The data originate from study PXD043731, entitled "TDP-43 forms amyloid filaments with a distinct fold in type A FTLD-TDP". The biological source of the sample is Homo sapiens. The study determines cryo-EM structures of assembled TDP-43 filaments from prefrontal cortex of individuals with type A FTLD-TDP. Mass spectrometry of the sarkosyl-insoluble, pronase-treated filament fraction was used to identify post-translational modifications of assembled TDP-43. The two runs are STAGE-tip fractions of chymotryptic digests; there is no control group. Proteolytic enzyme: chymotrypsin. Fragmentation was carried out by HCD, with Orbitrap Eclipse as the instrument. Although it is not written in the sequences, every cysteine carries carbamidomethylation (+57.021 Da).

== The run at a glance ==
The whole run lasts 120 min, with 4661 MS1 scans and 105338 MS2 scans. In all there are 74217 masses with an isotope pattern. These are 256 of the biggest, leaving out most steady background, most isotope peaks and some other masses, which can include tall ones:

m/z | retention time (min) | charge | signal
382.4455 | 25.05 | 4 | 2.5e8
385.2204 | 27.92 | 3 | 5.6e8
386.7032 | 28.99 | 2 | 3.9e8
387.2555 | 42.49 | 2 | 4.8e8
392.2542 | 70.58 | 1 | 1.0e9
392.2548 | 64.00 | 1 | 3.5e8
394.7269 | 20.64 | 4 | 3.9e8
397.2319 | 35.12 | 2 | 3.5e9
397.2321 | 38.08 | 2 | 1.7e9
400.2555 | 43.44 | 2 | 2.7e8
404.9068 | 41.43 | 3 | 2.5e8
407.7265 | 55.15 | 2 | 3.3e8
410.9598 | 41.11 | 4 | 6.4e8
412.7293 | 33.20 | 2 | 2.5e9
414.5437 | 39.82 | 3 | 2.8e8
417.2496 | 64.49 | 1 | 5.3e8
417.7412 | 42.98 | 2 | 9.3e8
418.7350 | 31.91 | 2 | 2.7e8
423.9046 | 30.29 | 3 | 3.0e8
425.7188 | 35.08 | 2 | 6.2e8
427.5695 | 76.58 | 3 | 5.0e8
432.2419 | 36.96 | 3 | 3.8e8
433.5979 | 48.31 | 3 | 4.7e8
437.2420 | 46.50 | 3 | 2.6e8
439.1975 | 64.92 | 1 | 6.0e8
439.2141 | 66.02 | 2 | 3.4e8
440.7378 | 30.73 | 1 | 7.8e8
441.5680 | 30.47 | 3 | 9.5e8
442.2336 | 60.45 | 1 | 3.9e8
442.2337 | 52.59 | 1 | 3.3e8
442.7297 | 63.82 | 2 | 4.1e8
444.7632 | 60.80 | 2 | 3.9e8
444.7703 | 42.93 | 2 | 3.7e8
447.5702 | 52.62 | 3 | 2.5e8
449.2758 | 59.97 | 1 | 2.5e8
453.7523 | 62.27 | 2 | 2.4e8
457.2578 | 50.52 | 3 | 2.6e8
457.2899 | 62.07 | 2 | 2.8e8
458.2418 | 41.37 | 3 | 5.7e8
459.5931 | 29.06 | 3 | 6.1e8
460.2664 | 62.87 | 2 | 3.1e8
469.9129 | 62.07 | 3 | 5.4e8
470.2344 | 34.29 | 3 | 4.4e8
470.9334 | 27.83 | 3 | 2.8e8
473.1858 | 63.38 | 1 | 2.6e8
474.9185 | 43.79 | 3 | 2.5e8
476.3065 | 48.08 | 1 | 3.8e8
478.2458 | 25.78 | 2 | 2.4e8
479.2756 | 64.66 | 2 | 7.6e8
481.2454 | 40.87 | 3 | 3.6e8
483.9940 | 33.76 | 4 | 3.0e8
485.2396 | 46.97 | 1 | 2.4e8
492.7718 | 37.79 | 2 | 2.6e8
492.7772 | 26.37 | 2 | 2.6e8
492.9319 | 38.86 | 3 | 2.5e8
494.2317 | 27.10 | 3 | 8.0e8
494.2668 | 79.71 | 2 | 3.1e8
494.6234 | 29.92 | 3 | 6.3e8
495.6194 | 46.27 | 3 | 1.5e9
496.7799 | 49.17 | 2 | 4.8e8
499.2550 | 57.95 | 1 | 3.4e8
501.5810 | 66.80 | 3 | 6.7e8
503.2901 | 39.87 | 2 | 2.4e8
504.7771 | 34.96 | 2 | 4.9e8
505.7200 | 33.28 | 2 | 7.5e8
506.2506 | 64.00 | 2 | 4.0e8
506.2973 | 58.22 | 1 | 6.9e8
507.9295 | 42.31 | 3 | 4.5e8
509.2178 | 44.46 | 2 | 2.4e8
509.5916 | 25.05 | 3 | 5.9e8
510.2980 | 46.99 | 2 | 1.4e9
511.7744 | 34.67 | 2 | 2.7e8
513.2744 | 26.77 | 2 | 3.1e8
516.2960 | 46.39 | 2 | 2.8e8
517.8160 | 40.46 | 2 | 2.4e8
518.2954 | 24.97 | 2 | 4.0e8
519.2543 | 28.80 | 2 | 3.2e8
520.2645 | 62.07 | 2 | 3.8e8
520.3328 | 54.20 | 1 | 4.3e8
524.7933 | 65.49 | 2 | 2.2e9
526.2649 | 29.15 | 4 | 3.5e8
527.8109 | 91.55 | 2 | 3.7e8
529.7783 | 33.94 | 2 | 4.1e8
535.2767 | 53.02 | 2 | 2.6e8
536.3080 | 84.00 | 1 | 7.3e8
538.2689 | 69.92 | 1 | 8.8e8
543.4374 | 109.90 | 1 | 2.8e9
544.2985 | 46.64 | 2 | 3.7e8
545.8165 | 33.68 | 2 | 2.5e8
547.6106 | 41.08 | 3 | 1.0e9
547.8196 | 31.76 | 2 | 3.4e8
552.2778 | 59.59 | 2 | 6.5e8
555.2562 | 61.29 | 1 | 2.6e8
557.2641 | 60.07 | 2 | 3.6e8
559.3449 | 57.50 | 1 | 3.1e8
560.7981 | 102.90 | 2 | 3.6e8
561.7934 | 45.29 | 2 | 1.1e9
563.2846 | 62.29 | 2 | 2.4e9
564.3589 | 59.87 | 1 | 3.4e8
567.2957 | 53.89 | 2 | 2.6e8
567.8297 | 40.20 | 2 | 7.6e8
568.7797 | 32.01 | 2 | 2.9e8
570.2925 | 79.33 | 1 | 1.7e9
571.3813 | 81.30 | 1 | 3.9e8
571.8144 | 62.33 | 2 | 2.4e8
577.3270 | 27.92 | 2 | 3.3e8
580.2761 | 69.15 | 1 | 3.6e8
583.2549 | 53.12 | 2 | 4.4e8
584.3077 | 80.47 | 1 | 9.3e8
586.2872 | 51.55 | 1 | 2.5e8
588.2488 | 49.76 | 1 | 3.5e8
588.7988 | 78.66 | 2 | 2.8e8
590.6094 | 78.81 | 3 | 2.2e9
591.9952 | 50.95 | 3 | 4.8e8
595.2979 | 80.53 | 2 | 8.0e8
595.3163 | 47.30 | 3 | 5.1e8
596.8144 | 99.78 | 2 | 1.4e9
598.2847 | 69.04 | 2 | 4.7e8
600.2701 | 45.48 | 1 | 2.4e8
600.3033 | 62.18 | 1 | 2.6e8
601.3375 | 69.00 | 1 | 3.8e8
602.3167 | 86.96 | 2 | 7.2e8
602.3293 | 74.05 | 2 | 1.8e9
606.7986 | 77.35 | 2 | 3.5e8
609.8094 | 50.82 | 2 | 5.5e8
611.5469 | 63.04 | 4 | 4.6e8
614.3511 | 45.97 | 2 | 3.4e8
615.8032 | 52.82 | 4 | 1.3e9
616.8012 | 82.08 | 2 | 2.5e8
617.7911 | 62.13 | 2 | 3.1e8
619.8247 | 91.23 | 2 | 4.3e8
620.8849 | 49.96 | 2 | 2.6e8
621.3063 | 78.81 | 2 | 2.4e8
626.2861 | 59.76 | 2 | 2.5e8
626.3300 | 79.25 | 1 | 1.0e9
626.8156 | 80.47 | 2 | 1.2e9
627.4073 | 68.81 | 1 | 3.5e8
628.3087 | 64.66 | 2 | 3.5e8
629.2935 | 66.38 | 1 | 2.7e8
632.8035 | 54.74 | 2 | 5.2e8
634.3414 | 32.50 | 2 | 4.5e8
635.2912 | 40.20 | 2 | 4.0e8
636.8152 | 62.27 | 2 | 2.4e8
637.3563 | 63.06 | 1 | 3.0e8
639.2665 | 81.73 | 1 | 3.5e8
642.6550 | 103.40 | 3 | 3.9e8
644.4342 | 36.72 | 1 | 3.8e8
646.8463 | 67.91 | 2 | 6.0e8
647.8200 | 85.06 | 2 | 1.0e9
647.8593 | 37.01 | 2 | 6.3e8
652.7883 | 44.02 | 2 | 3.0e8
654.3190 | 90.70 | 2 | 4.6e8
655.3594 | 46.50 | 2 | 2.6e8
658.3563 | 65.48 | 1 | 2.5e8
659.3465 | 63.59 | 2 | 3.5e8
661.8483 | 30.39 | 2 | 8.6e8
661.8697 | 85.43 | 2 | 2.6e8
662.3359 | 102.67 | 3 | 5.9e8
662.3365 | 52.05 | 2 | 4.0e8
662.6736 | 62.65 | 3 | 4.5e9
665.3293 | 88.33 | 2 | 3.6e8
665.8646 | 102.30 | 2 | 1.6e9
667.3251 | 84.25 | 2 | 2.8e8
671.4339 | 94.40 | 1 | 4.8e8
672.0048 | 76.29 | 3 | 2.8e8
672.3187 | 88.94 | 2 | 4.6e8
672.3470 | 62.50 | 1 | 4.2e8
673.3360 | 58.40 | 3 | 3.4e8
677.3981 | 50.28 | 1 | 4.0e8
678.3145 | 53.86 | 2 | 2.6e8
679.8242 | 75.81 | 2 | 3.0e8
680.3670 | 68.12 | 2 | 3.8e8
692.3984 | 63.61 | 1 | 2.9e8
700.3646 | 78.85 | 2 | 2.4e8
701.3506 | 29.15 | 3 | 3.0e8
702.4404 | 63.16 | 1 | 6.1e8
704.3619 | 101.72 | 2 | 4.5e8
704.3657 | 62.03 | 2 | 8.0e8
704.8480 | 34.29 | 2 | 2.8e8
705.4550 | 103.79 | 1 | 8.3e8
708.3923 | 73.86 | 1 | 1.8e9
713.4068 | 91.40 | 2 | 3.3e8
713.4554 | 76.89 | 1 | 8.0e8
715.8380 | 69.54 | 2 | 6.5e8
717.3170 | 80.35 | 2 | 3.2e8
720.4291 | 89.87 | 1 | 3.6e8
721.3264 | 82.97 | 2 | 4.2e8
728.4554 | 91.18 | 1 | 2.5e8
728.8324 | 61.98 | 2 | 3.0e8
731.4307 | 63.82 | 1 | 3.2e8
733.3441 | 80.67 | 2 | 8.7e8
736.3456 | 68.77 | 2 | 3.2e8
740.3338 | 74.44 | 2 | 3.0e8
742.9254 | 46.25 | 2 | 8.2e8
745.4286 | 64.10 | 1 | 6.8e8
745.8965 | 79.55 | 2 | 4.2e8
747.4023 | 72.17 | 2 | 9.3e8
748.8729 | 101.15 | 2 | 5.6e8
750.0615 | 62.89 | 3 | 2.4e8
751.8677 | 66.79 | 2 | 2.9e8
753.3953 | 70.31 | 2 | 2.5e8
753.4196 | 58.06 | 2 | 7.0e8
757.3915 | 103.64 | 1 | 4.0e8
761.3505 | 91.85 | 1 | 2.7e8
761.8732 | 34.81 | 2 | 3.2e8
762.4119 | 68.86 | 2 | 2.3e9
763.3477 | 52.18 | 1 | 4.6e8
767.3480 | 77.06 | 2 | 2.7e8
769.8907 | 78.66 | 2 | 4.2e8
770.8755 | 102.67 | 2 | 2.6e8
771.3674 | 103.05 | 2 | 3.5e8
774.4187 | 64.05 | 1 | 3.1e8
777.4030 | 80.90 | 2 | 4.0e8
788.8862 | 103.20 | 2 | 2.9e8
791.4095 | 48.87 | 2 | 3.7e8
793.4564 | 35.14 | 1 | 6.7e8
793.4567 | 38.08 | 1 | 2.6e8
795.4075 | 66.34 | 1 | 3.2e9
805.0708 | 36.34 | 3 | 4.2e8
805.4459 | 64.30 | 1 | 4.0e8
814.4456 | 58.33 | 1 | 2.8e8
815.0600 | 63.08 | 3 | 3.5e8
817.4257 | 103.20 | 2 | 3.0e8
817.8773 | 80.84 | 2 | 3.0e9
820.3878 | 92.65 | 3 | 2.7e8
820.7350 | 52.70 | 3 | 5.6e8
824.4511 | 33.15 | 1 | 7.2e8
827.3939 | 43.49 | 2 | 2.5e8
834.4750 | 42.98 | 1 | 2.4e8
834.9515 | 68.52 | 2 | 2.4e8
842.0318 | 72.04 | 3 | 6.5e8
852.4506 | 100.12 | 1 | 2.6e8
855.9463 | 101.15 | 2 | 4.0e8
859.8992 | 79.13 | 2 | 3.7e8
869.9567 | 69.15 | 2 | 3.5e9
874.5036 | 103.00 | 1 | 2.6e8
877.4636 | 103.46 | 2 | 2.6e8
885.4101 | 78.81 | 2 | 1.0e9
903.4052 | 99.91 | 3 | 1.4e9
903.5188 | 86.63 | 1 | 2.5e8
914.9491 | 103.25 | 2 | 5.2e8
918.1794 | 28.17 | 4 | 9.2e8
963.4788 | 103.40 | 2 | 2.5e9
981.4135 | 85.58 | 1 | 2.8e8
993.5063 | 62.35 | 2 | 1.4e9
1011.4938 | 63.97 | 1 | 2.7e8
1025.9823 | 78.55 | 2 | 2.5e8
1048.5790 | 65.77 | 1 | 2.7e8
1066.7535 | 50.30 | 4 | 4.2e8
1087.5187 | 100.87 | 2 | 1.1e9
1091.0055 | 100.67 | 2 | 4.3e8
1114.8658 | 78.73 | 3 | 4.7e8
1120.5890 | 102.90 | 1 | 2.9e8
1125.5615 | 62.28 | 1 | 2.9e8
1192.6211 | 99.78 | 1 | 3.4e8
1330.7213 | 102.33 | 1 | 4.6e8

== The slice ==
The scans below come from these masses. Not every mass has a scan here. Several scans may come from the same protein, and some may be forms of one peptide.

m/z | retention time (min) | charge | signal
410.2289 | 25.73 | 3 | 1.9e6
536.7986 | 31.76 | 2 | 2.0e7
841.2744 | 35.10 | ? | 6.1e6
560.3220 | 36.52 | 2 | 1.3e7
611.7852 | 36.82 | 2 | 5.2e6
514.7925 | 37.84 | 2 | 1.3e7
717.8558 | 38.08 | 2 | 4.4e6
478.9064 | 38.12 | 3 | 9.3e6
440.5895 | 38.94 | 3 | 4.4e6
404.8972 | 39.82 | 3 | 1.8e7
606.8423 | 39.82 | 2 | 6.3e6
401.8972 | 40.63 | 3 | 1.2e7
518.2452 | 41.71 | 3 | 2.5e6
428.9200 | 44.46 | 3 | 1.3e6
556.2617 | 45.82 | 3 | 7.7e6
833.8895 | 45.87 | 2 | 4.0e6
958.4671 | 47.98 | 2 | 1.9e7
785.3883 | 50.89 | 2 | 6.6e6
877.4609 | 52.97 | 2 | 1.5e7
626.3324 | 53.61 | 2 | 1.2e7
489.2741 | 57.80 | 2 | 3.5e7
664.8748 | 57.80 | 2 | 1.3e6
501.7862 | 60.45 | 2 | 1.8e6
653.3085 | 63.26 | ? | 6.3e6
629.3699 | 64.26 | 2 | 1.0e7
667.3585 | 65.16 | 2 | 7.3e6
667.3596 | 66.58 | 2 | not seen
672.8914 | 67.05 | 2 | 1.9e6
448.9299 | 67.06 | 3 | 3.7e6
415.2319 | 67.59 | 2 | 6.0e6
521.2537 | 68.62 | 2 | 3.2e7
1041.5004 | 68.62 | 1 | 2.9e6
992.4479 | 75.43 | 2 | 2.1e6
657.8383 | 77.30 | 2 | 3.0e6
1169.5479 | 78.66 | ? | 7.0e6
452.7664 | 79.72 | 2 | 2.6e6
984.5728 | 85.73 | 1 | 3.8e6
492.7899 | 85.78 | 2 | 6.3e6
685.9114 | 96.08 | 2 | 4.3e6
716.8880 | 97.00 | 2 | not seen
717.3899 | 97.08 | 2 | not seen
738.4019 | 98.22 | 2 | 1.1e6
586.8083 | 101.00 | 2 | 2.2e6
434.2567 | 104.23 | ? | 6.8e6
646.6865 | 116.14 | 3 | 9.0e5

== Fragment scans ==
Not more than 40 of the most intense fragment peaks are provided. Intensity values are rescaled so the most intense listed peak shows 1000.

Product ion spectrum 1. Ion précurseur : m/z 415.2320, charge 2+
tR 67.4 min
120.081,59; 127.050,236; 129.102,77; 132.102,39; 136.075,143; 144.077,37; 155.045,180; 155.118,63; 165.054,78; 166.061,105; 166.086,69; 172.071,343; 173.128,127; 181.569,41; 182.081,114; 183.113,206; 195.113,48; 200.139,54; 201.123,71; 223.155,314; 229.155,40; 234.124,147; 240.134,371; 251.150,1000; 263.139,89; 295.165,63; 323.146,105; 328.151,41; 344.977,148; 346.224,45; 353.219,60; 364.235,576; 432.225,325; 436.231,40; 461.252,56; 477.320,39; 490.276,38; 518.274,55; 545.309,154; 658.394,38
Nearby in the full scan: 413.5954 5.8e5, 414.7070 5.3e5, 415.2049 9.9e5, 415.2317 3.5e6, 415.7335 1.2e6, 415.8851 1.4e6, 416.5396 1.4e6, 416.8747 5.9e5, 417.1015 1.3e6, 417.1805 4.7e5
Fragment ions: y1 = 182.081, y2 = 295.165, y3 = 432.225, y4 = 545.309, y5 = 658.394, b2 = 172.071, b2-NH3 = 155.045, b5-NH3 = 518.274, a2 = 144.077, ILH internal = 364.235, ILHL internal = 477.320, Y immonium = 136.075
Potential peptides:
1. GNILHLY, almost certain

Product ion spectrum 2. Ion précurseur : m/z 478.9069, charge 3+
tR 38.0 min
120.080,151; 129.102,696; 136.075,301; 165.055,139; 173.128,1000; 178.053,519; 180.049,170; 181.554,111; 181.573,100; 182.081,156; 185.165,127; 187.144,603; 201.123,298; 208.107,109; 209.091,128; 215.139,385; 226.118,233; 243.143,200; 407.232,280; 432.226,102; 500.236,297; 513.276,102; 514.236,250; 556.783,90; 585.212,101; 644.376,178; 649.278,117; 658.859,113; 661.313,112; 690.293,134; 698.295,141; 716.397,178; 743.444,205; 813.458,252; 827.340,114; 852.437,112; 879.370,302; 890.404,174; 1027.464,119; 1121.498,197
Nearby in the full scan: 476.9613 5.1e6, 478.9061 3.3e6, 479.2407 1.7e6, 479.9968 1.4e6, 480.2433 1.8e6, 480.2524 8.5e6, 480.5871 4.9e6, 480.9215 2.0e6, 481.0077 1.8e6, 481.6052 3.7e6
Fragment ions: y1 = 182.081, y3 = 432.226, y5 = 649.278, y7 = 879.370, y9 = 1121.498, y11++ = 661.313, b2 = 201.123, a2 = 173.128, Y immonium = 136.075
Potential peptides:
1. ISINKTEGCHIY, almost certain

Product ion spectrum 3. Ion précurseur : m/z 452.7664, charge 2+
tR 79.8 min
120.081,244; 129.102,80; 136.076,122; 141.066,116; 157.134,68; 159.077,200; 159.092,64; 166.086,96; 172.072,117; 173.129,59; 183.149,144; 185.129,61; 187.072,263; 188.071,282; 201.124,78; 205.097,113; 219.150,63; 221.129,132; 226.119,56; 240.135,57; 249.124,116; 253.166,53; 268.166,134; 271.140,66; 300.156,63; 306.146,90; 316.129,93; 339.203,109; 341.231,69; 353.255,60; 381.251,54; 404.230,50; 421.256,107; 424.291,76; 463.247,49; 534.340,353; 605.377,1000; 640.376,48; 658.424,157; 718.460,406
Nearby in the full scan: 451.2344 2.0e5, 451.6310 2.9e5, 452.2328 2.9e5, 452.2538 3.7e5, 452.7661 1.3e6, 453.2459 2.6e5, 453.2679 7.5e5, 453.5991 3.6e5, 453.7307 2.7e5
Fragment ions: y1 = 166.086, y3 = 421.256, y4 = 534.340, y5 = 605.377, y6 = 718.460, b2 = 187.072, b3 = 300.156, b6 = 640.376, y3-NH3 = 404.230, a2 = 159.077, IA-CO internal = 157.134, IA internal = 185.129, AIR internal = 341.231, F immonium = 120.081
Potential peptides:
1. GEIAIRVF, almost certain

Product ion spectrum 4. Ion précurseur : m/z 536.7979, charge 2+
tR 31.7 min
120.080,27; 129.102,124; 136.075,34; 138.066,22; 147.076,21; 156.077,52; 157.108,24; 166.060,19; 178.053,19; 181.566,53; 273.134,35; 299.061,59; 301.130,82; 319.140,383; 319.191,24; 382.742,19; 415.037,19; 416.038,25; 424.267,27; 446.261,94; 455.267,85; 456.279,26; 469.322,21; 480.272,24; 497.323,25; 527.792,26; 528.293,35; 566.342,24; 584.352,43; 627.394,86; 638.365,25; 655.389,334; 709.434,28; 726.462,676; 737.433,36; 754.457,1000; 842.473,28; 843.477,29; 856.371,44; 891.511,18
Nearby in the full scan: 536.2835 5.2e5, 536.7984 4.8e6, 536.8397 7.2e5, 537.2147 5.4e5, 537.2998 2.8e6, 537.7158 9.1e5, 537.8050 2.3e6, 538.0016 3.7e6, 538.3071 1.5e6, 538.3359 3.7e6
Fragment ions: y2 = 319.140, b4 = 497.323, b5 = 584.352, b6 = 655.389, b7 = 754.457, b8 = 891.511, b8++ = 446.261, y2-H2O = 301.130, b5-H2O = 566.342, b6-NH3 = 638.365, b6-H2O++ = 319.191, b7-NH3 = 737.433, a4 = 469.322, a6 = 627.394, a7 = 726.462, prec-H2O++ = 527.792, Y immonium = 136.075
Potential peptides:
1. RQIVSAVHY, highly likely

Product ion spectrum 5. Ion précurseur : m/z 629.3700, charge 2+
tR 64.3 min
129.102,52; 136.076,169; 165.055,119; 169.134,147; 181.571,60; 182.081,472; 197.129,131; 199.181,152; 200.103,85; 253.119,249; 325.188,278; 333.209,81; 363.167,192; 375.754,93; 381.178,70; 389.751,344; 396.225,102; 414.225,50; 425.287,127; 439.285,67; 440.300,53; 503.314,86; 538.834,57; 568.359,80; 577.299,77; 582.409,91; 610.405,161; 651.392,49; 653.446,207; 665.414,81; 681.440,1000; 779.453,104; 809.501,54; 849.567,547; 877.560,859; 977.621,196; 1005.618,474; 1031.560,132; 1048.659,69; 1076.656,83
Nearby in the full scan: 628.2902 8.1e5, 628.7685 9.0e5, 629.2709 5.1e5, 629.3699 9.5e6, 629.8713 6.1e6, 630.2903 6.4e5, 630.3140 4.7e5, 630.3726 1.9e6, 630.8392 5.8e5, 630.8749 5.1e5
Fragment ions: y1 = 182.081, y2 = 253.119, y3 = 381.178, y5 = 577.299, y10 = 1031.560, b4 = 440.300, b6 = 610.405, b7 = 681.440, b8++ = 389.751, b9 = 877.560, b9++ = 439.285, b10 = 1005.618, b10++ = 503.314, b11 = 1076.656, b11++ = 538.834, y3-H2O = 363.167, a2 = 199.181, a6 = 582.409, a7 = 653.446, a9 = 849.567, a10 = 977.621, a11 = 1048.659, PV-CO internal = 169.134, PV internal = 197.129, QA internal = 200.103, PVQ internal = 325.188, APVQ internal = 396.225, Y immonium = 136.076
Potential peptides:
1. LIGRGLAPVQAY, almost certain

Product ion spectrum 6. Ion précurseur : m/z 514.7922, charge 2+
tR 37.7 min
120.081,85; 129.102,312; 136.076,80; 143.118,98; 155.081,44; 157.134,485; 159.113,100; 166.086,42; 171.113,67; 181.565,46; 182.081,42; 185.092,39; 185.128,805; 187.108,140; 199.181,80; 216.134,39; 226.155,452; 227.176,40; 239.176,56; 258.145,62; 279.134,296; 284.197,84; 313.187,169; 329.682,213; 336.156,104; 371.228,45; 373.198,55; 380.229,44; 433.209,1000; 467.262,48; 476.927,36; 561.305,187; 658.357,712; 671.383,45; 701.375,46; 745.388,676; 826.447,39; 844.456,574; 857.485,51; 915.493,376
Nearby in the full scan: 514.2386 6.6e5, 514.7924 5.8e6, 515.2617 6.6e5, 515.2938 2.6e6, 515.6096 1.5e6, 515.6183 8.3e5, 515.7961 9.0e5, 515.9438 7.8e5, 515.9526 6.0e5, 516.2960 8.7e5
Fragment ions: y1 = 182.081, y2 = 279.134, y3 = 336.156, y4 = 433.209, y5 = 561.305, y6 = 658.357, y6++ = 329.682, y7 = 745.388, y7++ = 373.198, y8 = 844.456, y9 = 915.493, b2 = 185.128, b3 = 284.197, b4 = 371.228, y8-H2O = 826.447, a2 = 157.134, AV-CO internal = 143.118, PG internal = 155.081, VS-CO internal = 159.113, AV internal = 171.113, SP internal = 185.092, VS internal = 187.108, PK internal = 226.155, AVS internal = 258.145, SPK internal = 313.187, PKPG internal = 380.229, Y immonium = 136.076
Potential peptides:
1. IAVSPKPGPY, almost certain

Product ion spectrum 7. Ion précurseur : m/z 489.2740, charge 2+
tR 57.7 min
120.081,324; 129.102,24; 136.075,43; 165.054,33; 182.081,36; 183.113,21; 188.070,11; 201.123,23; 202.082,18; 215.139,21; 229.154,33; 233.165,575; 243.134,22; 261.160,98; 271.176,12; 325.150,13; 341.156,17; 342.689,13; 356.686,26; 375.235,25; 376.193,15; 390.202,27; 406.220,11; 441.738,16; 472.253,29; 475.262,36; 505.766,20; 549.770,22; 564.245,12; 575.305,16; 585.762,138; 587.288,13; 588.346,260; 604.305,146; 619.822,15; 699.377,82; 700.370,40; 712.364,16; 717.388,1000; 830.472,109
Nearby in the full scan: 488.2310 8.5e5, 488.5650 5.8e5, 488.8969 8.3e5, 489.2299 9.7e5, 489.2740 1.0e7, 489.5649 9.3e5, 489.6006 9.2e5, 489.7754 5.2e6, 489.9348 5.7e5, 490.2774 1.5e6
Fragment ions: y3 = 375.235, y5 = 588.346, y6 = 717.388, y7 = 830.472, b2 = 261.160, b3 = 390.202, y2-NH3 = 271.176, y4-NH3 = 472.253, y6-H2O = 699.377, a2 = 233.165, NS internal = 202.082, IE-CO internal = 215.139, IE internal = 243.134, F immonium = 120.081
Potential peptides:
1. FIEVNSRL, almost certain

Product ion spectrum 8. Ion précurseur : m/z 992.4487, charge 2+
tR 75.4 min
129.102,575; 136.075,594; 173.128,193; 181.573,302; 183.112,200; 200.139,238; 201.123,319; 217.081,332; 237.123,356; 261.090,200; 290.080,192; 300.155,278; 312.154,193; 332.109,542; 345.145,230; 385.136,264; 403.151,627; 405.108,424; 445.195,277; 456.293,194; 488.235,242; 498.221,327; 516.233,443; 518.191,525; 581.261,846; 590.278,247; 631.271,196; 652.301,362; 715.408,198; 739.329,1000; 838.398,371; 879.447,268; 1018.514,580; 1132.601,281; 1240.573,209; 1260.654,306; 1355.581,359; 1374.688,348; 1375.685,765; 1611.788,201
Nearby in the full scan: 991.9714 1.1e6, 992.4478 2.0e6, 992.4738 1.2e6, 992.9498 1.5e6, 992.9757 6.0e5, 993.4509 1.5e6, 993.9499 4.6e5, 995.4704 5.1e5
Fragment ions: y5 = 581.261, y6 = 652.301, y7 = 739.329, y8 = 838.398, y11 = 1240.573, y12 = 1355.581, b2 = 201.123, b4 = 445.195, b5 = 516.233, y2-H2O = 261.090, b2-H2O = 183.112, b3-H2O = 312.154, b5-H2O = 498.221, a2 = 173.128, a5 = 488.235, DAL internal = 300.155, SED internal = 332.109, DCE internal = 405.108, LDCE internal = 518.191
Potential peptides:
1. LSEDALDCEIVSAKSSEM, almost certain

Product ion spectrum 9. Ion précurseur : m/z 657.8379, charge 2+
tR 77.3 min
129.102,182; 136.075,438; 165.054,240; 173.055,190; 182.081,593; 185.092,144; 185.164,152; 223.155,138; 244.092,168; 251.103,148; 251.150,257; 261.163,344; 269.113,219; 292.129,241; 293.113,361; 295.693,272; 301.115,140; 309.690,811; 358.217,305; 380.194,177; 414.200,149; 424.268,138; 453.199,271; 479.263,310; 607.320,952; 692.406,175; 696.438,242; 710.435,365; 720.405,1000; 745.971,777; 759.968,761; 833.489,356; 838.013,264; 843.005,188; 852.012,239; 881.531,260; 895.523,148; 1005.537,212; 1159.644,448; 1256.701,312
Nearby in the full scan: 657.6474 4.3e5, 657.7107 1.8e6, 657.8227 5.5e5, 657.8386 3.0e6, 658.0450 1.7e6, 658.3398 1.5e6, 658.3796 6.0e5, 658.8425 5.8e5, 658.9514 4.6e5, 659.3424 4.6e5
Fragment ions: y1 = 182.081, b2 = 251.150, b3 = 380.194, b4 = 479.263, b5 = 607.320, b6 = 720.405, b7 = 833.489, b9 = 1005.537, y2-H2O = 292.129, y2-NH3 = 293.113, a2 = 223.155, a6 = 692.406, GDQ internal = 301.115, LGDQ internal = 414.200, Y immonium = 136.075
Potential peptides:
1. HIEVQILGDQY, almost certain

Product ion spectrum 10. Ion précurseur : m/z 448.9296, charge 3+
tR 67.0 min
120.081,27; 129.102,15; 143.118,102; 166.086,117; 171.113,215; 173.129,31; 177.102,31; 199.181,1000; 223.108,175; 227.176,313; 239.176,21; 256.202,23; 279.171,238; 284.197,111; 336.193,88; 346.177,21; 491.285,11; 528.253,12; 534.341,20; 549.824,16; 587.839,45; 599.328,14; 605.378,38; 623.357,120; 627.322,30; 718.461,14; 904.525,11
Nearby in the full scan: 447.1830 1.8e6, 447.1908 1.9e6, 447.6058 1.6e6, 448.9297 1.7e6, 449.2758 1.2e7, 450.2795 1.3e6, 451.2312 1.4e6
Relative to scan 3, this peptide measures about 440.25 Da heavier. Recurring here: that scan's y1, y4, y5 and y6. Moved by the same mass: scan 3's b2 to 627.322 (b6 here).
Fragment ions: y1 = 166.086, y4 = 534.341, y5 = 605.378, y6 = 718.461, y8 = 904.525, y10++ = 587.839, y11++ = 623.357, b2 = 171.113, b6 = 627.322, a2 = 143.118, a6 = 599.328, F immonium = 120.081
Potential peptides:
1. VANRGEIAIRVF, almost certain

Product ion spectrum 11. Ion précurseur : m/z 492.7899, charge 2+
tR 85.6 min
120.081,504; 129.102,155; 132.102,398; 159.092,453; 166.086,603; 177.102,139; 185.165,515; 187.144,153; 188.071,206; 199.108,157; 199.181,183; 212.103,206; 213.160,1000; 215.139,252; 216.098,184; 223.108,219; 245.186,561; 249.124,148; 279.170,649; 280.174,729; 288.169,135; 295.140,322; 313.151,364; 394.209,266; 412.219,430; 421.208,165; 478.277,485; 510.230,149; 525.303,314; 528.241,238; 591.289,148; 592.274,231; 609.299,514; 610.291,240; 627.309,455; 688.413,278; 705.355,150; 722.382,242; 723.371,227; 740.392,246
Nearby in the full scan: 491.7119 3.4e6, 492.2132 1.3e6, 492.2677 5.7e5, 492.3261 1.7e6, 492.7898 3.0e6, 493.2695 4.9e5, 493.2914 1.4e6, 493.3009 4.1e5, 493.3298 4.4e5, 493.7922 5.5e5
Fragment ions: y1 = 132.102, y2 = 245.186, b2 = 216.098, b3 = 313.151, b5 = 528.241, b6 = 627.309, b7 = 740.392, b3-H2O = 295.140, b5-H2O = 510.230, b6-H2O = 609.299, b7-H2O = 722.382, b7-NH3 = 723.371, PNTV internal = 412.219, PNTVI internal = 525.303
Potential peptides:
1. TNPNTVIIL, almost certain

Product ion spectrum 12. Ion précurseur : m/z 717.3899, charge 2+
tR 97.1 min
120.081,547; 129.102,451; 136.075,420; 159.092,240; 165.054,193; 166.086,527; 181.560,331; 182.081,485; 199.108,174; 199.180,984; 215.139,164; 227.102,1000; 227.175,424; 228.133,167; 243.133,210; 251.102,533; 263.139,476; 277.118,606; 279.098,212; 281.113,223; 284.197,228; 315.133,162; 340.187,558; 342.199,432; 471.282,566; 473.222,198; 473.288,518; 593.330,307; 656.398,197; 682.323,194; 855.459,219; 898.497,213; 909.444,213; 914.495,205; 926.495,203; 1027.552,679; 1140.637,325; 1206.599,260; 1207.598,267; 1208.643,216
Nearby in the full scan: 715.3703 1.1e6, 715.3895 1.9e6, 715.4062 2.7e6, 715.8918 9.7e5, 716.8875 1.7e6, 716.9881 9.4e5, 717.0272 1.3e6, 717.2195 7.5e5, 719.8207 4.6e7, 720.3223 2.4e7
Fragment ions: y1 = 166.086, y2 = 281.113, y5 = 593.330, y11 = 1206.599, b2 = 227.175, b3 = 342.199, a2 = 199.180, F immonium = 120.081, y11 isotope = 1207.598
Potential peptides:
1. LLDAEANIKIADF at M+1, highly likely

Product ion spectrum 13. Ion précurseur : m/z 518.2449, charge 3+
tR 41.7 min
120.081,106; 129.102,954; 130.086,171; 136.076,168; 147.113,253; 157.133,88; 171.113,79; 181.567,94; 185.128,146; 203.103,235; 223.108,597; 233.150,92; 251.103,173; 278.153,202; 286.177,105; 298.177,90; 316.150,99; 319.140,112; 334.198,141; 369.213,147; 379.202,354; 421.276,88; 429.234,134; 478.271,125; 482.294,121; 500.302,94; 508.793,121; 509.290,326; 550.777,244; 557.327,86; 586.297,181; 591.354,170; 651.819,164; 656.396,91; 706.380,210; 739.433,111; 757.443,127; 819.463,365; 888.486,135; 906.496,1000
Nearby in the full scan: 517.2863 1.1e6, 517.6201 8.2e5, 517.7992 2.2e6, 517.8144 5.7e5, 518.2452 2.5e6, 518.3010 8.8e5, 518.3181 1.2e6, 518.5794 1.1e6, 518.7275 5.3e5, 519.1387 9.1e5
Fragment ions: y2 = 319.140, y9++ = 550.777, y10++ = 586.297, y11++ = 651.819, b2 = 251.103, a2 = 223.108, Y immonium = 136.076
Potential peptides:
1. SYMAPERLQGTHY, highly likely

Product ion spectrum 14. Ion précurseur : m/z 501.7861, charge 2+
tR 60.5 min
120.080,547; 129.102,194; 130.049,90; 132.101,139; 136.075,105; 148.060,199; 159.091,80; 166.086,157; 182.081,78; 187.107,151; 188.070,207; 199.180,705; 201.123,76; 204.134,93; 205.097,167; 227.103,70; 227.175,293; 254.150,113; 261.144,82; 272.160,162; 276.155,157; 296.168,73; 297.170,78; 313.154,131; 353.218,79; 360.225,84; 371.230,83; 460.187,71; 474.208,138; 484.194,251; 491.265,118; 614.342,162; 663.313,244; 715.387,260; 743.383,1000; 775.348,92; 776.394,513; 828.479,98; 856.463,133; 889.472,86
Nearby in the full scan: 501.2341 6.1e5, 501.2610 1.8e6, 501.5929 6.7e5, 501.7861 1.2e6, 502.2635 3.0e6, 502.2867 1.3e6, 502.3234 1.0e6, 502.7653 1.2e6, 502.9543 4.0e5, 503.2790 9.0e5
Fragment ions: y2 = 204.134, y4 = 360.225, y5 = 491.265, y7 = 663.313, y8 = 776.394, y9 = 889.472, b2 = 227.175, b9 = 856.463, y1-H2O = 129.102, y2-NH3 = 187.107, a2 = 199.180
Potential peptides:
1. IIIGDMGVGK, almost certain

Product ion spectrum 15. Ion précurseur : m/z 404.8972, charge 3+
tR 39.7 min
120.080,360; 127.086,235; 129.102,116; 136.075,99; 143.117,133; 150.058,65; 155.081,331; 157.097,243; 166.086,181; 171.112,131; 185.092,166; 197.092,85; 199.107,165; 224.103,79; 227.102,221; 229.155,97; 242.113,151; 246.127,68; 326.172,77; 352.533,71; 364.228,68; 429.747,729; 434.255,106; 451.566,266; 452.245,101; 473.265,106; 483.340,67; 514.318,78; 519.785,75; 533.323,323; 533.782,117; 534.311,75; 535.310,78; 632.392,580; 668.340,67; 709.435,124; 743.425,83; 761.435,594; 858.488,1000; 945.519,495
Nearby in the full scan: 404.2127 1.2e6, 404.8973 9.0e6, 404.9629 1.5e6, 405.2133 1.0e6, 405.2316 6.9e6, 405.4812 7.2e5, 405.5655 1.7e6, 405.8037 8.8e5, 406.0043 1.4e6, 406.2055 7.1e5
Fragment ions: y1 = 150.058, y3 = 434.255, y4 = 533.323, y5 = 632.392, y6 = 761.435, y7 = 858.488, y7++ = 429.747, y8 = 945.519, y8++ = 473.265, b2 = 171.112, y6-H2O = 743.425, a2 = 143.117, GP-CO internal = 127.086, GP internal = 155.081, PS-CO internal = 157.097, PS internal = 185.092, PE-CO internal = 199.107, GPS-H2O internal = 224.103, PE internal = 227.102, GPS internal = 242.113, PEV internal = 326.172, VVRK internal = 483.340, PEVVRK internal = 709.435
Potential peptides:
1. IGPSPEVVRKM, almost certain

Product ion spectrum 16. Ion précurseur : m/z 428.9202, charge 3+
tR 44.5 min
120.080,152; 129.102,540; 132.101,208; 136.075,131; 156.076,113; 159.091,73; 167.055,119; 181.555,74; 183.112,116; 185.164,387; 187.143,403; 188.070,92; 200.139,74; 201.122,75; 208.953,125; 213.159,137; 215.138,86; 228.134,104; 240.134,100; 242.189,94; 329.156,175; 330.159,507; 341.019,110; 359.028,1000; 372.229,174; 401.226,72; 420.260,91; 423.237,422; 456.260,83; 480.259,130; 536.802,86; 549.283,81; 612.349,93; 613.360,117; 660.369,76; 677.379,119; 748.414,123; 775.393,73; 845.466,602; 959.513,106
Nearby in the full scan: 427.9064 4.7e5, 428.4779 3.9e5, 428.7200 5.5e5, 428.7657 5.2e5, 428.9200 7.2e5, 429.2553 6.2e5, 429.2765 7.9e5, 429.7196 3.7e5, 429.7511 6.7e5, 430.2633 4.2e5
Fragment ions: y1 = 132.101, y4 = 549.283, y5 = 677.379, y6 = 748.414, y7 = 845.466, y7++ = 423.237, y8 = 959.513, y8++ = 480.259, y9++ = 536.802, b2 = 213.159, y2-H2O = 215.138, a2 = 185.164
Potential peptides:
1. LVLNPAKRCTL, almost certain

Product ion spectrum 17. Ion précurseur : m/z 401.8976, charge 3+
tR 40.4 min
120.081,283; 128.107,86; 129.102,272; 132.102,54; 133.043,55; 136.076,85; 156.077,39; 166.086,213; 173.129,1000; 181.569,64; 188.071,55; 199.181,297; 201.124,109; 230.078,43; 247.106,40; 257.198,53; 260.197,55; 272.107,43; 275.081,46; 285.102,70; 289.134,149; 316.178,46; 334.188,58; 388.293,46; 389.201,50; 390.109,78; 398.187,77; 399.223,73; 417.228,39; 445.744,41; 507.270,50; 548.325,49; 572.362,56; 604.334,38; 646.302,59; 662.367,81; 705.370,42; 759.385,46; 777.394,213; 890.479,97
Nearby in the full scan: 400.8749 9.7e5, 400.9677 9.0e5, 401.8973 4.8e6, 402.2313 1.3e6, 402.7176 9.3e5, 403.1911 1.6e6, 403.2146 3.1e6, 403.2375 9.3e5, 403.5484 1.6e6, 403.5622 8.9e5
Fragment ions: y1 = 132.102, y2 = 260.197, y3 = 388.293, y4 = 548.325, y5 = 662.367, y6 = 777.394, y6++ = 389.201, y7 = 890.479, y7++ = 445.744, b2 = 201.124, y6-H2O = 759.385, a2 = 173.129, DN internal = 230.078, KK internal = 257.198, NC internal = 275.081, CK internal = 289.134, DNC internal = 390.109, CKK internal = 417.228, C(cam) immonium = 133.043
Potential peptides:
1. SIIIDNCKKL, almost certain

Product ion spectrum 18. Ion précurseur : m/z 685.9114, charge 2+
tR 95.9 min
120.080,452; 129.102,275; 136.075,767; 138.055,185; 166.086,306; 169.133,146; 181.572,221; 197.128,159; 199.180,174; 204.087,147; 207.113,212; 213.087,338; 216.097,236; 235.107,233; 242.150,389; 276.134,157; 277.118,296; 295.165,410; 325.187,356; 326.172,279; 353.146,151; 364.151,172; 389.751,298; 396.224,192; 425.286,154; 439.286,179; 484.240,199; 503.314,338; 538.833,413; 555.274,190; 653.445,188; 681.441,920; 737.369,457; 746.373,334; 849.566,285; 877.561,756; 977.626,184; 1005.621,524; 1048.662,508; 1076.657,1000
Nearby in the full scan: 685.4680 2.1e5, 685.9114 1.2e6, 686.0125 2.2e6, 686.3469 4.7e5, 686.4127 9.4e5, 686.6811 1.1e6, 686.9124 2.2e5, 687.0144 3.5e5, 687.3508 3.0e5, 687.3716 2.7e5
Against scan 5, this peptide measures about 113.08 Da heavier. Shared peaks include scan 5's b7, b8++, b9, b9++, b10, b10++, b11 and b11++. Shifted by that mass: that scan's y1 to 295.165 (y2 here).
Fragment ions: y2 = 295.165, b7 = 681.441, b8++ = 389.751, b9 = 877.561, b9++ = 439.286, b10 = 1005.621, b10++ = 503.314, b11 = 1076.657, b11++ = 538.833, a2 = 199.180, a7 = 653.445, a9 = 849.566, a10 = 977.626, a11 = 1048.662, PV-CO internal = 169.133, PV internal = 197.128, AY-CO internal = 207.113, AY internal = 235.107, GLA internal = 242.150, PVQ internal = 325.187, APVQ internal = 396.224, Y immonium = 136.075
Potential peptides:
1. LIGRGLAPVQAYL, highly likely

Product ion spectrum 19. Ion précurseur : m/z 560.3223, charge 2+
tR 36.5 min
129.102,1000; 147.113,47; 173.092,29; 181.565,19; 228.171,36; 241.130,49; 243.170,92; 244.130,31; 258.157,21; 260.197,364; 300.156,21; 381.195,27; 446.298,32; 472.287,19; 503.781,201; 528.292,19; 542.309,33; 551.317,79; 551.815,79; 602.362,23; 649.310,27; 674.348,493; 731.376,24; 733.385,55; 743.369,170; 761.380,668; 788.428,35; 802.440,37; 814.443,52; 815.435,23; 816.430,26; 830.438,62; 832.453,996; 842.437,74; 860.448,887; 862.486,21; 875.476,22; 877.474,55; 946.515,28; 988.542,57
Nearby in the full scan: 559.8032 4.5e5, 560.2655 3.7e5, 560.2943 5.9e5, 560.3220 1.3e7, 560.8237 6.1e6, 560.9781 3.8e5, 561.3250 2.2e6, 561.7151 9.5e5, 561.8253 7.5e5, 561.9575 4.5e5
Fragment ions: y2 = 260.197, y4 = 446.298, y8 = 862.486, b2 = 258.157, b4 = 472.287, b6 = 674.348, b7 = 761.380, b7++ = 381.195, b8 = 860.448, b9 = 988.542, y2-NH3 = 243.170, b2-NH3 = 241.130, b7-H2O = 743.369, b8-H2O = 842.437, a7 = 733.385, a8 = 832.453, prec-H2O++ = 551.317, prec-NH3++ = 551.815, VK internal = 228.171
Potential peptides:
1. TRLTSDSVKL, almost certain

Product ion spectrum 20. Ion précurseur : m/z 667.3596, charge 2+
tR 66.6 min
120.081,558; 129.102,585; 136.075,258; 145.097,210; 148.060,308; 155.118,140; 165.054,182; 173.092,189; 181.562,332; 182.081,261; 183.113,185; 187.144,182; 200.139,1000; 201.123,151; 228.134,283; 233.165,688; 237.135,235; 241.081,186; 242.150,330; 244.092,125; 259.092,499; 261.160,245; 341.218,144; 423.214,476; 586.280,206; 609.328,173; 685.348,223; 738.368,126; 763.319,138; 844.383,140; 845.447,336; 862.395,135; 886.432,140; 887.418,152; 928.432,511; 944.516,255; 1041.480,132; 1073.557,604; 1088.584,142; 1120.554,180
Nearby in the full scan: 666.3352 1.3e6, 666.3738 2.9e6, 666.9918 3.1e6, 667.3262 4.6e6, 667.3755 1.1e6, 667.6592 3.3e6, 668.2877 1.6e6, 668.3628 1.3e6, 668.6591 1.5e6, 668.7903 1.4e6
Relative to scan 7, the neutral mass is about 356.17 Da heavier. Recurring here: scan 7's b2. Moved by the same mass: scan 7's y5 to 944.516 (y8 here), y6 to 1073.557 (y9 here).
Fragment ions: y1 = 148.060, y7 = 845.447, y8 = 944.516, y9 = 1073.557, b2 = 261.160, a2 = 233.165, LQV internal = 341.218, F immonium = 120.081
Potential peptides:
1. FIEVNSRLQVE, more likely than not

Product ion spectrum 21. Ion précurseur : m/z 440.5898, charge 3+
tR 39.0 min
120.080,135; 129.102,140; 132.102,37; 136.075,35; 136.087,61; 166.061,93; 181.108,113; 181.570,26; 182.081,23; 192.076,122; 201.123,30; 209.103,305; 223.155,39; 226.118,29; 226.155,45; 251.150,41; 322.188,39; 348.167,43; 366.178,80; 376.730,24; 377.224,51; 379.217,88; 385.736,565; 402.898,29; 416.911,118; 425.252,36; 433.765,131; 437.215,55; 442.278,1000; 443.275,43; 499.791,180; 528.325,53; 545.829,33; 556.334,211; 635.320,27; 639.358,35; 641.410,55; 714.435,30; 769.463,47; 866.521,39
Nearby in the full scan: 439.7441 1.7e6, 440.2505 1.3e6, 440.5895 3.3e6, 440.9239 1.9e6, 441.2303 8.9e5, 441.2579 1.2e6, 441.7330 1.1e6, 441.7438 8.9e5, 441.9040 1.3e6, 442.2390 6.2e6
Fragment ions: y1 = 132.102, y7++ = 442.278, y8++ = 499.791, y9++ = 556.334, y10+++ = 416.911, b2 = 209.103, b3 = 322.188, b4 = 437.215, y4-NH3 = 528.325, y5-NH3 = 641.410, y6-NH3 = 769.463, y7-NH3 = 866.521, y7-NH3++ = 433.765, a2 = 181.108, HL-CO internal = 223.155, PQ internal = 226.118, HL internal = 251.150, HLD internal = 366.178
Potential peptides:
1. AHLDPQLRTRL, highly likely

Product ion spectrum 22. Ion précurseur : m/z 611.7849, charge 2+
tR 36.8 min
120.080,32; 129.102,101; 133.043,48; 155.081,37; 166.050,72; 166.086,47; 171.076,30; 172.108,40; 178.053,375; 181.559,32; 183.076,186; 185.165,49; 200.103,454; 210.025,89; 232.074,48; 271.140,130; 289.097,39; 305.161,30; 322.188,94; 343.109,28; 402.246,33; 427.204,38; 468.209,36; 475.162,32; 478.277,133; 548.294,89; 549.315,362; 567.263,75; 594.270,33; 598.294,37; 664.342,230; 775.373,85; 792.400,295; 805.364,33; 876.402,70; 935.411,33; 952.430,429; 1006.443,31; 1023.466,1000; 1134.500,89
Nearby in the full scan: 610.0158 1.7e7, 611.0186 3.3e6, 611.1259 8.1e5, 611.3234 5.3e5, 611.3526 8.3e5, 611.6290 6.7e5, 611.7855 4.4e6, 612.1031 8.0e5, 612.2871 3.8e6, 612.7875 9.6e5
Fragment ions: y1 = 166.086, y2 = 322.188, y4 = 478.277, y5 = 549.315, y6 = 664.342, y7 = 792.400, y8 = 952.430, y9 = 1023.466, b2 = 200.103, b3 = 271.140, y2-NH3 = 305.161, y7-NH3 = 775.373, y8-NH3 = 935.411, y8-NH3++ = 468.209, y9-NH3 = 1006.443, y10-NH3 = 1134.500, y10-H2O++ = 567.263, b2-NH3 = 183.076, a2 = 172.108, AC internal = 232.074, CQ internal = 289.097, ACQD internal = 475.162, F immonium = 120.080, C(cam) immonium = 133.043
Potential peptides:
1. AQACQDAGVRF, almost certain

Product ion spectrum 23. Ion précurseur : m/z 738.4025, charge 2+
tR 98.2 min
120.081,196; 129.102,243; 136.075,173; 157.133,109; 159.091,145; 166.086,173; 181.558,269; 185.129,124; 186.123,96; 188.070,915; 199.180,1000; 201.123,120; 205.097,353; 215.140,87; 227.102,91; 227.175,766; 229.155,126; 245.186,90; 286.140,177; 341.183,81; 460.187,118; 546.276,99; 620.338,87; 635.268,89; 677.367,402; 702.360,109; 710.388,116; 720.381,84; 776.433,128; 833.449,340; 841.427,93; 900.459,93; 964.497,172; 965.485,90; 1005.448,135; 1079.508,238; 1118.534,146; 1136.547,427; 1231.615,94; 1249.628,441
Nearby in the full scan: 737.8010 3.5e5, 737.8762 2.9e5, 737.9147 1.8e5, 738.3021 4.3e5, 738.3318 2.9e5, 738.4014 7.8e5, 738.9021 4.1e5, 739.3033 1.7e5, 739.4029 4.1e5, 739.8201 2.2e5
Relative to scan 14, the neutral mass is about 473.23 Da heavier. Recurring here: scan 14's b2. Moved by the same mass: scan 14's y2 to 677.367 (y6 here), y4 to 833.449 (y8 here), y5 to 964.497 (y9 here), y7 to 1136.547 (y11 here), y8 to 1249.628 (y12 here).
Fragment ions: y2 = 245.186, y5 = 620.338, y6 = 677.367, y7 = 776.433, y8 = 833.449, y9 = 964.497, y11 = 1136.547, y12 = 1249.628, b2 = 227.175, b12 = 1231.615, y11-H2O = 1118.534, a2 = 199.180, GK internal = 186.123, IGD internal = 286.140
Potential peptides:
1. IIIGDMGVGKSCLL, almost certain

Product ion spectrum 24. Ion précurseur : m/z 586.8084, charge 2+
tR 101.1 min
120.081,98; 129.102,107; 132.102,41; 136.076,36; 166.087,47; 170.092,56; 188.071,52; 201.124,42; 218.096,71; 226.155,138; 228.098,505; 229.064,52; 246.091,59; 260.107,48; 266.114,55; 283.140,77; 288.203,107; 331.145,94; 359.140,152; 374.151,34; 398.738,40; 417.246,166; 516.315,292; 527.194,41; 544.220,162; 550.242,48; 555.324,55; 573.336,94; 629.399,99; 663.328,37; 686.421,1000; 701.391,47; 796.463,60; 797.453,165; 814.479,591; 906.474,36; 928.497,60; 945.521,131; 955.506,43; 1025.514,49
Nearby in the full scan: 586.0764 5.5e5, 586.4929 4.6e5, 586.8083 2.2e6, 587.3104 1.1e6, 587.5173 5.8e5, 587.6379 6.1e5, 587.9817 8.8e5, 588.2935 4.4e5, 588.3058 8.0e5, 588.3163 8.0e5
Fragment ions: y1 = 132.102, y2 = 288.203, y3 = 417.246, y4 = 516.315, y5 = 629.399, y6 = 686.421, y7 = 814.479, y8 = 945.521, b2 = 228.098, b3 = 359.140, b5 = 544.220, y7-H2O = 796.463, y7-NH3 = 797.453, y7-H2O++ = 398.738, y8-NH3 = 928.497, b5-NH3 = 527.194, a3 = 331.145, NM-CO internal = 218.096, NM internal = 246.091, MQ internal = 260.107, NMQ internal = 374.151
Potential peptides:
1. [Acetyl]-ANMQGLVERL, almost certain

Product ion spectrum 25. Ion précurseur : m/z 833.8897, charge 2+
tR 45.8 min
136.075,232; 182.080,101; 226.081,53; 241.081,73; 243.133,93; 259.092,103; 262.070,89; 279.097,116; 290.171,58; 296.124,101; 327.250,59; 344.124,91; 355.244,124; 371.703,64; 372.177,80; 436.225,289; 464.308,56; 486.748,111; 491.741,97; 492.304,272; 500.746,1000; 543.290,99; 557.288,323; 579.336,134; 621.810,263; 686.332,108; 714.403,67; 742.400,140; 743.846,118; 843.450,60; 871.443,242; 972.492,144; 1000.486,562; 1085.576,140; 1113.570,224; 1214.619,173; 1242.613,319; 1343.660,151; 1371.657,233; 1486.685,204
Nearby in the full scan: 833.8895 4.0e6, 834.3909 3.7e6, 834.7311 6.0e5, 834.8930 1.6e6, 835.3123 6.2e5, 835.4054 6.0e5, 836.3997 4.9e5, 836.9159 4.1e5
Fragment ions: y1 = 182.080, y2 = 296.124, b3 = 355.244, b4 = 492.304, b5 = 579.336, b6 = 742.400, b6++ = 371.703, b7 = 871.443, b7++ = 436.225, b8 = 1000.486, b8++ = 500.746, b9 = 1113.570, b9++ = 557.288, b10 = 1242.613, b10++ = 621.810, b11 = 1371.657, b11++ = 686.332, y2-NH3 = 279.097, b8-H2O++ = 491.741, a3 = 327.250, a4 = 464.308, a6 = 714.403, a7 = 843.450, a8 = 972.492, a9 = 1085.576, a10 = 1214.619, a11 = 1343.660, EE-H2O internal = 241.081, EL internal = 243.133, EE internal = 259.092, EEL internal = 372.177, Y immonium = 136.075
Potential peptides:
1. RVVHSYEELEENY, almost certain

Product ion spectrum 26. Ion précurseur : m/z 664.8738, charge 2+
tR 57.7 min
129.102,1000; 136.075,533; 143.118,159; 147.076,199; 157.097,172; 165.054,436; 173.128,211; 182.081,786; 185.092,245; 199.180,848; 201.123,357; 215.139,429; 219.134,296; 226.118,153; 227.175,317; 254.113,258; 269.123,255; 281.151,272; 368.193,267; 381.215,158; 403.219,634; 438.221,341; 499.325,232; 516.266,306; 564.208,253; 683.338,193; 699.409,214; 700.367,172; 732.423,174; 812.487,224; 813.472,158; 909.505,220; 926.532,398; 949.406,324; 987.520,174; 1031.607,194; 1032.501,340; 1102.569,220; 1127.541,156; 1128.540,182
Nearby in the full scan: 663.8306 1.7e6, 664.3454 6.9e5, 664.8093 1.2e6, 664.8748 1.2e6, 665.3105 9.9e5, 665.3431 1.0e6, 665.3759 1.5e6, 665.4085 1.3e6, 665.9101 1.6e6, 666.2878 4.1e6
Fragment ions: y2 = 219.134, y4 = 403.219, y10 = 1102.569, b2 = 227.175, b6 = 699.409, b7 = 812.487, b8 = 926.532, y2-H2O = 201.123, b8-NH3 = 909.505, a2 = 199.180
Potential peptides:
1. IIDKTQLNPSSL, highly likely

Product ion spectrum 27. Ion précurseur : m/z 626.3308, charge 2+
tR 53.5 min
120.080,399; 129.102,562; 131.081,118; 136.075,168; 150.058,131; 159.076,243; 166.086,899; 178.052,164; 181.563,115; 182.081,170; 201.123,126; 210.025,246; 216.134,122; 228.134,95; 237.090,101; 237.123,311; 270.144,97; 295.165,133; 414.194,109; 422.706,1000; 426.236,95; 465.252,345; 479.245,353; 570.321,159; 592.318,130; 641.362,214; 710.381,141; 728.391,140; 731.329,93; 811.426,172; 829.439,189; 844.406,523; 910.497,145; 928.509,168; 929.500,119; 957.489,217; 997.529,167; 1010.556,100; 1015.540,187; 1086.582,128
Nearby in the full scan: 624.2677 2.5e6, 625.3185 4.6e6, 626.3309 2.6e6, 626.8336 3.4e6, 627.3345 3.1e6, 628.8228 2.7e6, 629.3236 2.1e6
Fragment ions: y1 = 166.086, y2 = 237.123, b2 = 216.134, b6 = 570.321, b7 = 641.362, b8 = 728.391, b9 = 829.439, b10 = 928.509, b11 = 1015.540, b12 = 1086.582, b8-H2O = 710.381, b9-H2O = 811.426, b10-H2O = 910.497, b11-H2O = 997.529, F immonium = 120.080
Potential peptides:
1. SKTGPVASTVSAF, almost certain

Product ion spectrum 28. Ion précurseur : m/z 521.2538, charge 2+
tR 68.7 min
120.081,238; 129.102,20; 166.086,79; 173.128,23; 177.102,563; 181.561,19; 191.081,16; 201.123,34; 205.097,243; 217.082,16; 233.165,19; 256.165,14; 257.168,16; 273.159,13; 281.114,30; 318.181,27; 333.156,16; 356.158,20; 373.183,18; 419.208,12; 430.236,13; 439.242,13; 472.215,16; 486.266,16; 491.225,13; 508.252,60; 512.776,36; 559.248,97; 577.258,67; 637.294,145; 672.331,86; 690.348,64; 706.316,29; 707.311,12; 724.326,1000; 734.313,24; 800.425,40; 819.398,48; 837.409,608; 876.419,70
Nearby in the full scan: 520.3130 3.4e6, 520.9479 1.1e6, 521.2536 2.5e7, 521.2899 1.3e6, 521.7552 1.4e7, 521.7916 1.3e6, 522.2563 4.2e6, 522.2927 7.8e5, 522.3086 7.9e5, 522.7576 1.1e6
Fragment ions: y1 = 166.086, y2 = 281.114, y4 = 508.252, y5 = 637.294, y6 = 724.326, y7 = 837.409, y7++ = 419.208, b2 = 205.097, b3 = 318.181, b8 = 876.419, y4-NH3 = 491.225, y6-H2O = 706.316, y7-H2O = 819.398, a2 = 177.102, LS-CO internal = 173.128, LS internal = 201.123, SE internal = 217.082, SER internal = 373.183, ERAD internal = 472.215, LSER internal = 486.266, F immonium = 120.081
Potential peptides:
1. GFLSERADF, almost certain

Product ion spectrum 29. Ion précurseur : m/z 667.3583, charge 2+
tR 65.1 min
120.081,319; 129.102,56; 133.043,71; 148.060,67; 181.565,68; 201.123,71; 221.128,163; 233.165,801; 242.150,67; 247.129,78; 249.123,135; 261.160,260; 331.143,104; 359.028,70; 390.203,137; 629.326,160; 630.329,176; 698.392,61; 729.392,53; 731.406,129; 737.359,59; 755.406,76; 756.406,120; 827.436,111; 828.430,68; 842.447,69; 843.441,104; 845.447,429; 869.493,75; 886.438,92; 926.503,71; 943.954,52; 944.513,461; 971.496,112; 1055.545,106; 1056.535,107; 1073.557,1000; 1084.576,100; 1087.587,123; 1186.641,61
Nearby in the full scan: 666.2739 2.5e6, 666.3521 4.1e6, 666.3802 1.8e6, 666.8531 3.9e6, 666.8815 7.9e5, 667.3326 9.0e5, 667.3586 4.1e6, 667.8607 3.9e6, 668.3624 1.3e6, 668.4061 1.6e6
Against scan 7, this peptide measures about 356.17 Da heavier. Shared peaks include scan 7's b2 and b3. Shifted by that mass: scan 7's y3 to 731.406 (y6 here), y5 to 944.513 (y8 here), y6 to 1073.557 (y9 here).
Fragment ions: y1 = 148.060, y2 = 247.129, y6 = 731.406, y7 = 845.447, y8 = 944.513, y9 = 1073.557, b2 = 261.160, b3 = 390.203, b9 = 1087.587, y7-H2O = 827.436, y8-H2O = 926.503, y9-H2O = 1055.545, y9-NH3 = 1056.535, b7-H2O = 828.430, a2 = 233.165, LQ internal = 242.150, F immonium = 120.081
Potential peptides:
1. FIEVNSRLQVE, almost certain

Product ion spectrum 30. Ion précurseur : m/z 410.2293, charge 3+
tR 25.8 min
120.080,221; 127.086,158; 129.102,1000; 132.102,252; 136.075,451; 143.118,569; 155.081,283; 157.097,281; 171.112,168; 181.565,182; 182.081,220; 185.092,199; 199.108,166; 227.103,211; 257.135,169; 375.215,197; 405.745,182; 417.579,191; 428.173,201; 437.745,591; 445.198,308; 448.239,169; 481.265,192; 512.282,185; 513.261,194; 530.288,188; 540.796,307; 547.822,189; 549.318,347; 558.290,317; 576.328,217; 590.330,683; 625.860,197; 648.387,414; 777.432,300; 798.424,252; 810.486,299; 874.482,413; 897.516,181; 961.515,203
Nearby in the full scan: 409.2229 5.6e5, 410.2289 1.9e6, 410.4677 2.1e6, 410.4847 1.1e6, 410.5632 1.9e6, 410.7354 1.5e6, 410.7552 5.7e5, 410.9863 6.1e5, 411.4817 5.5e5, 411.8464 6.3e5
Against scan 15, this peptide measures about 16.00 Da heavier. Recurring here: scan 15's b2. Shifted by that mass, divided by the ion's charge: scan 15's y4 to 549.318, y5 to 648.387, y6 to 777.432, y7 to 874.482, y7++ to 437.745.
Fragment ions: y4 = 549.318, y5 = 648.387, y6 = 777.432, y7 = 874.482, y7++ = 437.745, y8 = 961.515, y8++ = 481.265, b2 = 171.112, y7-CH4SO = 810.486, y7-CH4SO++ = 405.745, y8-CH4SO = 897.516, a2 = 143.118
Potential peptides:
1. IGPSPEVVRKM[Oxidation], almost certain

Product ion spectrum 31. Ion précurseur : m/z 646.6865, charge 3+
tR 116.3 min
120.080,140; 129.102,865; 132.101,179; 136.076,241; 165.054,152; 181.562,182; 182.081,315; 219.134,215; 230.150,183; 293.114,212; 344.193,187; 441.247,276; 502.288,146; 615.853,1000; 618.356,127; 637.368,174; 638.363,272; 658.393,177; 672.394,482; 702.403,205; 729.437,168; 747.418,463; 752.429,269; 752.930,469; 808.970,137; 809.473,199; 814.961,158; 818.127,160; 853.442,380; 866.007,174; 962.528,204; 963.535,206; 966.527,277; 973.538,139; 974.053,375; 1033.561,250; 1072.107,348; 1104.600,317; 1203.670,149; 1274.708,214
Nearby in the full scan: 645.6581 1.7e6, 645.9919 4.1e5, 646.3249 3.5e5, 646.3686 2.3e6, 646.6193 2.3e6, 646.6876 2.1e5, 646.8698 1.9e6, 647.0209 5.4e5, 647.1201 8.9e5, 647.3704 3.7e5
Fragment ions: y1 = 182.081, b8++ = 502.288, b10++ = 615.853, b11++ = 672.394, b14++ = 814.961, y2-NH3 = 293.114, Y immonium = 136.076
Potential peptides:
1. IEKPRHIEVQILGDQY, highly likely

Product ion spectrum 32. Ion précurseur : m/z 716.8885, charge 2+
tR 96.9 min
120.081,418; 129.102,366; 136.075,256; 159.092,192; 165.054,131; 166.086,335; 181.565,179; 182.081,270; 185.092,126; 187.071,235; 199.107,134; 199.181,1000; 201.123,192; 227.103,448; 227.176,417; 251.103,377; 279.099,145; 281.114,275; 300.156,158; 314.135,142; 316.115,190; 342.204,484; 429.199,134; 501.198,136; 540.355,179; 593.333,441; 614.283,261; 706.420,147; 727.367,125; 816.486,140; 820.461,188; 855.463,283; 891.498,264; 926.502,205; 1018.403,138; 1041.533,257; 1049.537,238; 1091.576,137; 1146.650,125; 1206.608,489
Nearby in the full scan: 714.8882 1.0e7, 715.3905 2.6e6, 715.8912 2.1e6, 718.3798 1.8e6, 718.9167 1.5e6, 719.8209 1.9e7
Fragment ions: y1 = 166.086, y2 = 281.114, y5 = 593.333, y6 = 706.420, y7 = 820.461, y8 = 891.498, y10 = 1091.576, y11 = 1206.608, b2 = 227.176, b3 = 342.204, b7 = 727.367, a2 = 199.181, DA internal = 187.071, LDA internal = 300.156, DAE internal = 316.115, LDAE internal = 429.199, F immonium = 120.081
Potential peptides:
1. LLDAEANIKIADF, almost certain

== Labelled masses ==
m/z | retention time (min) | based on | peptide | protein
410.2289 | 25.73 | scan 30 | IGPSPEVVRKM[Oxidation] | PC
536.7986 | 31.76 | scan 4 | RQIVSAVHY | MARK4 (or a close relative)
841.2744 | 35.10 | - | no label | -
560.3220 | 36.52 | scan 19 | TRLTSDSVKL | PC
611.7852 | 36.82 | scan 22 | AQACQDAGVRF | PC
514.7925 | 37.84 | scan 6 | IAVSPKPGPY | CAP2
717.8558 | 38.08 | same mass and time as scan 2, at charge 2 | ISINKTEGCHIY | CAP2
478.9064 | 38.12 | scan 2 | ISINKTEGCHIY | CAP2
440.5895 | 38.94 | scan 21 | AHLDPQLRTRL | PC
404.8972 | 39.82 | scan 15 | IGPSPEVVRKM | PC
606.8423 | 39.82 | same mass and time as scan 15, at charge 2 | IGPSPEVVRKM | PC
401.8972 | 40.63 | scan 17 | SIIIDNCKKL | CAP2
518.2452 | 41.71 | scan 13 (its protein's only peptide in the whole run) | SYMAPERLQGTHY | MAP2K2 (rests on one peptide)
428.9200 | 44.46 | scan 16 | LVLNPAKRCTL | MARK4
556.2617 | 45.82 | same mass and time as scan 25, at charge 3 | RVVHSYEELEENY | PC
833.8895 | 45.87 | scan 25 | RVVHSYEELEENY | PC
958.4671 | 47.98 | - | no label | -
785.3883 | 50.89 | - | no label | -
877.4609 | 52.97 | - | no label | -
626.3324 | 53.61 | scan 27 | SKTGPVASTVSAF | CAP2
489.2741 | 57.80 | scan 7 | FIEVNSRL | PC
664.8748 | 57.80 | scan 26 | IIDKTQLNPSSL | MARK4
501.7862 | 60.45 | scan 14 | IIIGDMGVGK | RAB14
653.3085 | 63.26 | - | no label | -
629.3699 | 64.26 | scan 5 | LIGRGLAPVQAY | PC
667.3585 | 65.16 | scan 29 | FIEVNSRLQVE | PC
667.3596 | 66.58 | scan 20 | FIEVNSRLQVE (uncertain) | PC, if the peptide is right
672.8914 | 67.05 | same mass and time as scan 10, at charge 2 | VANRGEIAIRVF | PC
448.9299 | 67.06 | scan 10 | VANRGEIAIRVF | PC
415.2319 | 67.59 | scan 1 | GNILHLY | PC
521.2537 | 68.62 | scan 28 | GFLSERADF | PC
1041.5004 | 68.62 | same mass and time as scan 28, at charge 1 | GFLSERADF | PC
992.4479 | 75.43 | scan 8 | LSEDALDCEIVSAKSSEM | CAP2
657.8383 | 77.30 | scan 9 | HIEVQILGDQY | PC
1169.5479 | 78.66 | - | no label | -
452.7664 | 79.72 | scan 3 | GEIAIRVF | PC
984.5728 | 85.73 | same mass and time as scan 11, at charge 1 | TNPNTVIIL | RAB14
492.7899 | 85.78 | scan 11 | TNPNTVIIL | RAB14
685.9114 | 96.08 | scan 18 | LIGRGLAPVQAYL | PC
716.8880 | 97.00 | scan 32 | LLDAEANIKIADF | MARK4
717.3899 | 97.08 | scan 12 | LLDAEANIKIADF at M+1 | MARK4
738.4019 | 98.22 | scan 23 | IIIGDMGVGKSCLL | RAB14
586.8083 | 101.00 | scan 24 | [Acetyl]-ANMQGLVERL | CAP2
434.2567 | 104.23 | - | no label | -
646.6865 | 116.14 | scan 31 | IEKPRHIEVQILGDQY | PC

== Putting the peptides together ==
- Scans 1, 3, 5, 7, 9, 10, 15, 18, 19, 21, 22, 25, 28, 29, 30 and 31: 15 peptides of Pyruvate carboxylase, mitochondrial (PC, P11498). These scans cover residues 42-53, 85-97, 119-149, 205-217, 239-261, 281-298 and 322-332 of its 1178 residues. Scan 20 may belong here too.
- Scans 2, 6, 8, 17, 24 and 27: 6 peptides of Adenylyl cyclase-associated protein 2 (CAP2, P40123). These scans cover residues 2-11, 146-155, 210-222, 372-381 and 411-440 of its 477 residues.
- Scans 4, 12, 16, 26 and 32: 4 peptides of MAP/microtubule affinity-regulating kinase 4 (MARK4, Q96L34). These scans cover residues 89-100, 163-171, 188-200 and 291-301 of its 752 residues. 1 of the peptides could also come from a close relative.
- Scans 11, 14 and 23: 3 peptides of Ras-related protein Rab-14 (RAB14, P61106). These scans cover residues 15-28 and 113-121 of its 215 residues.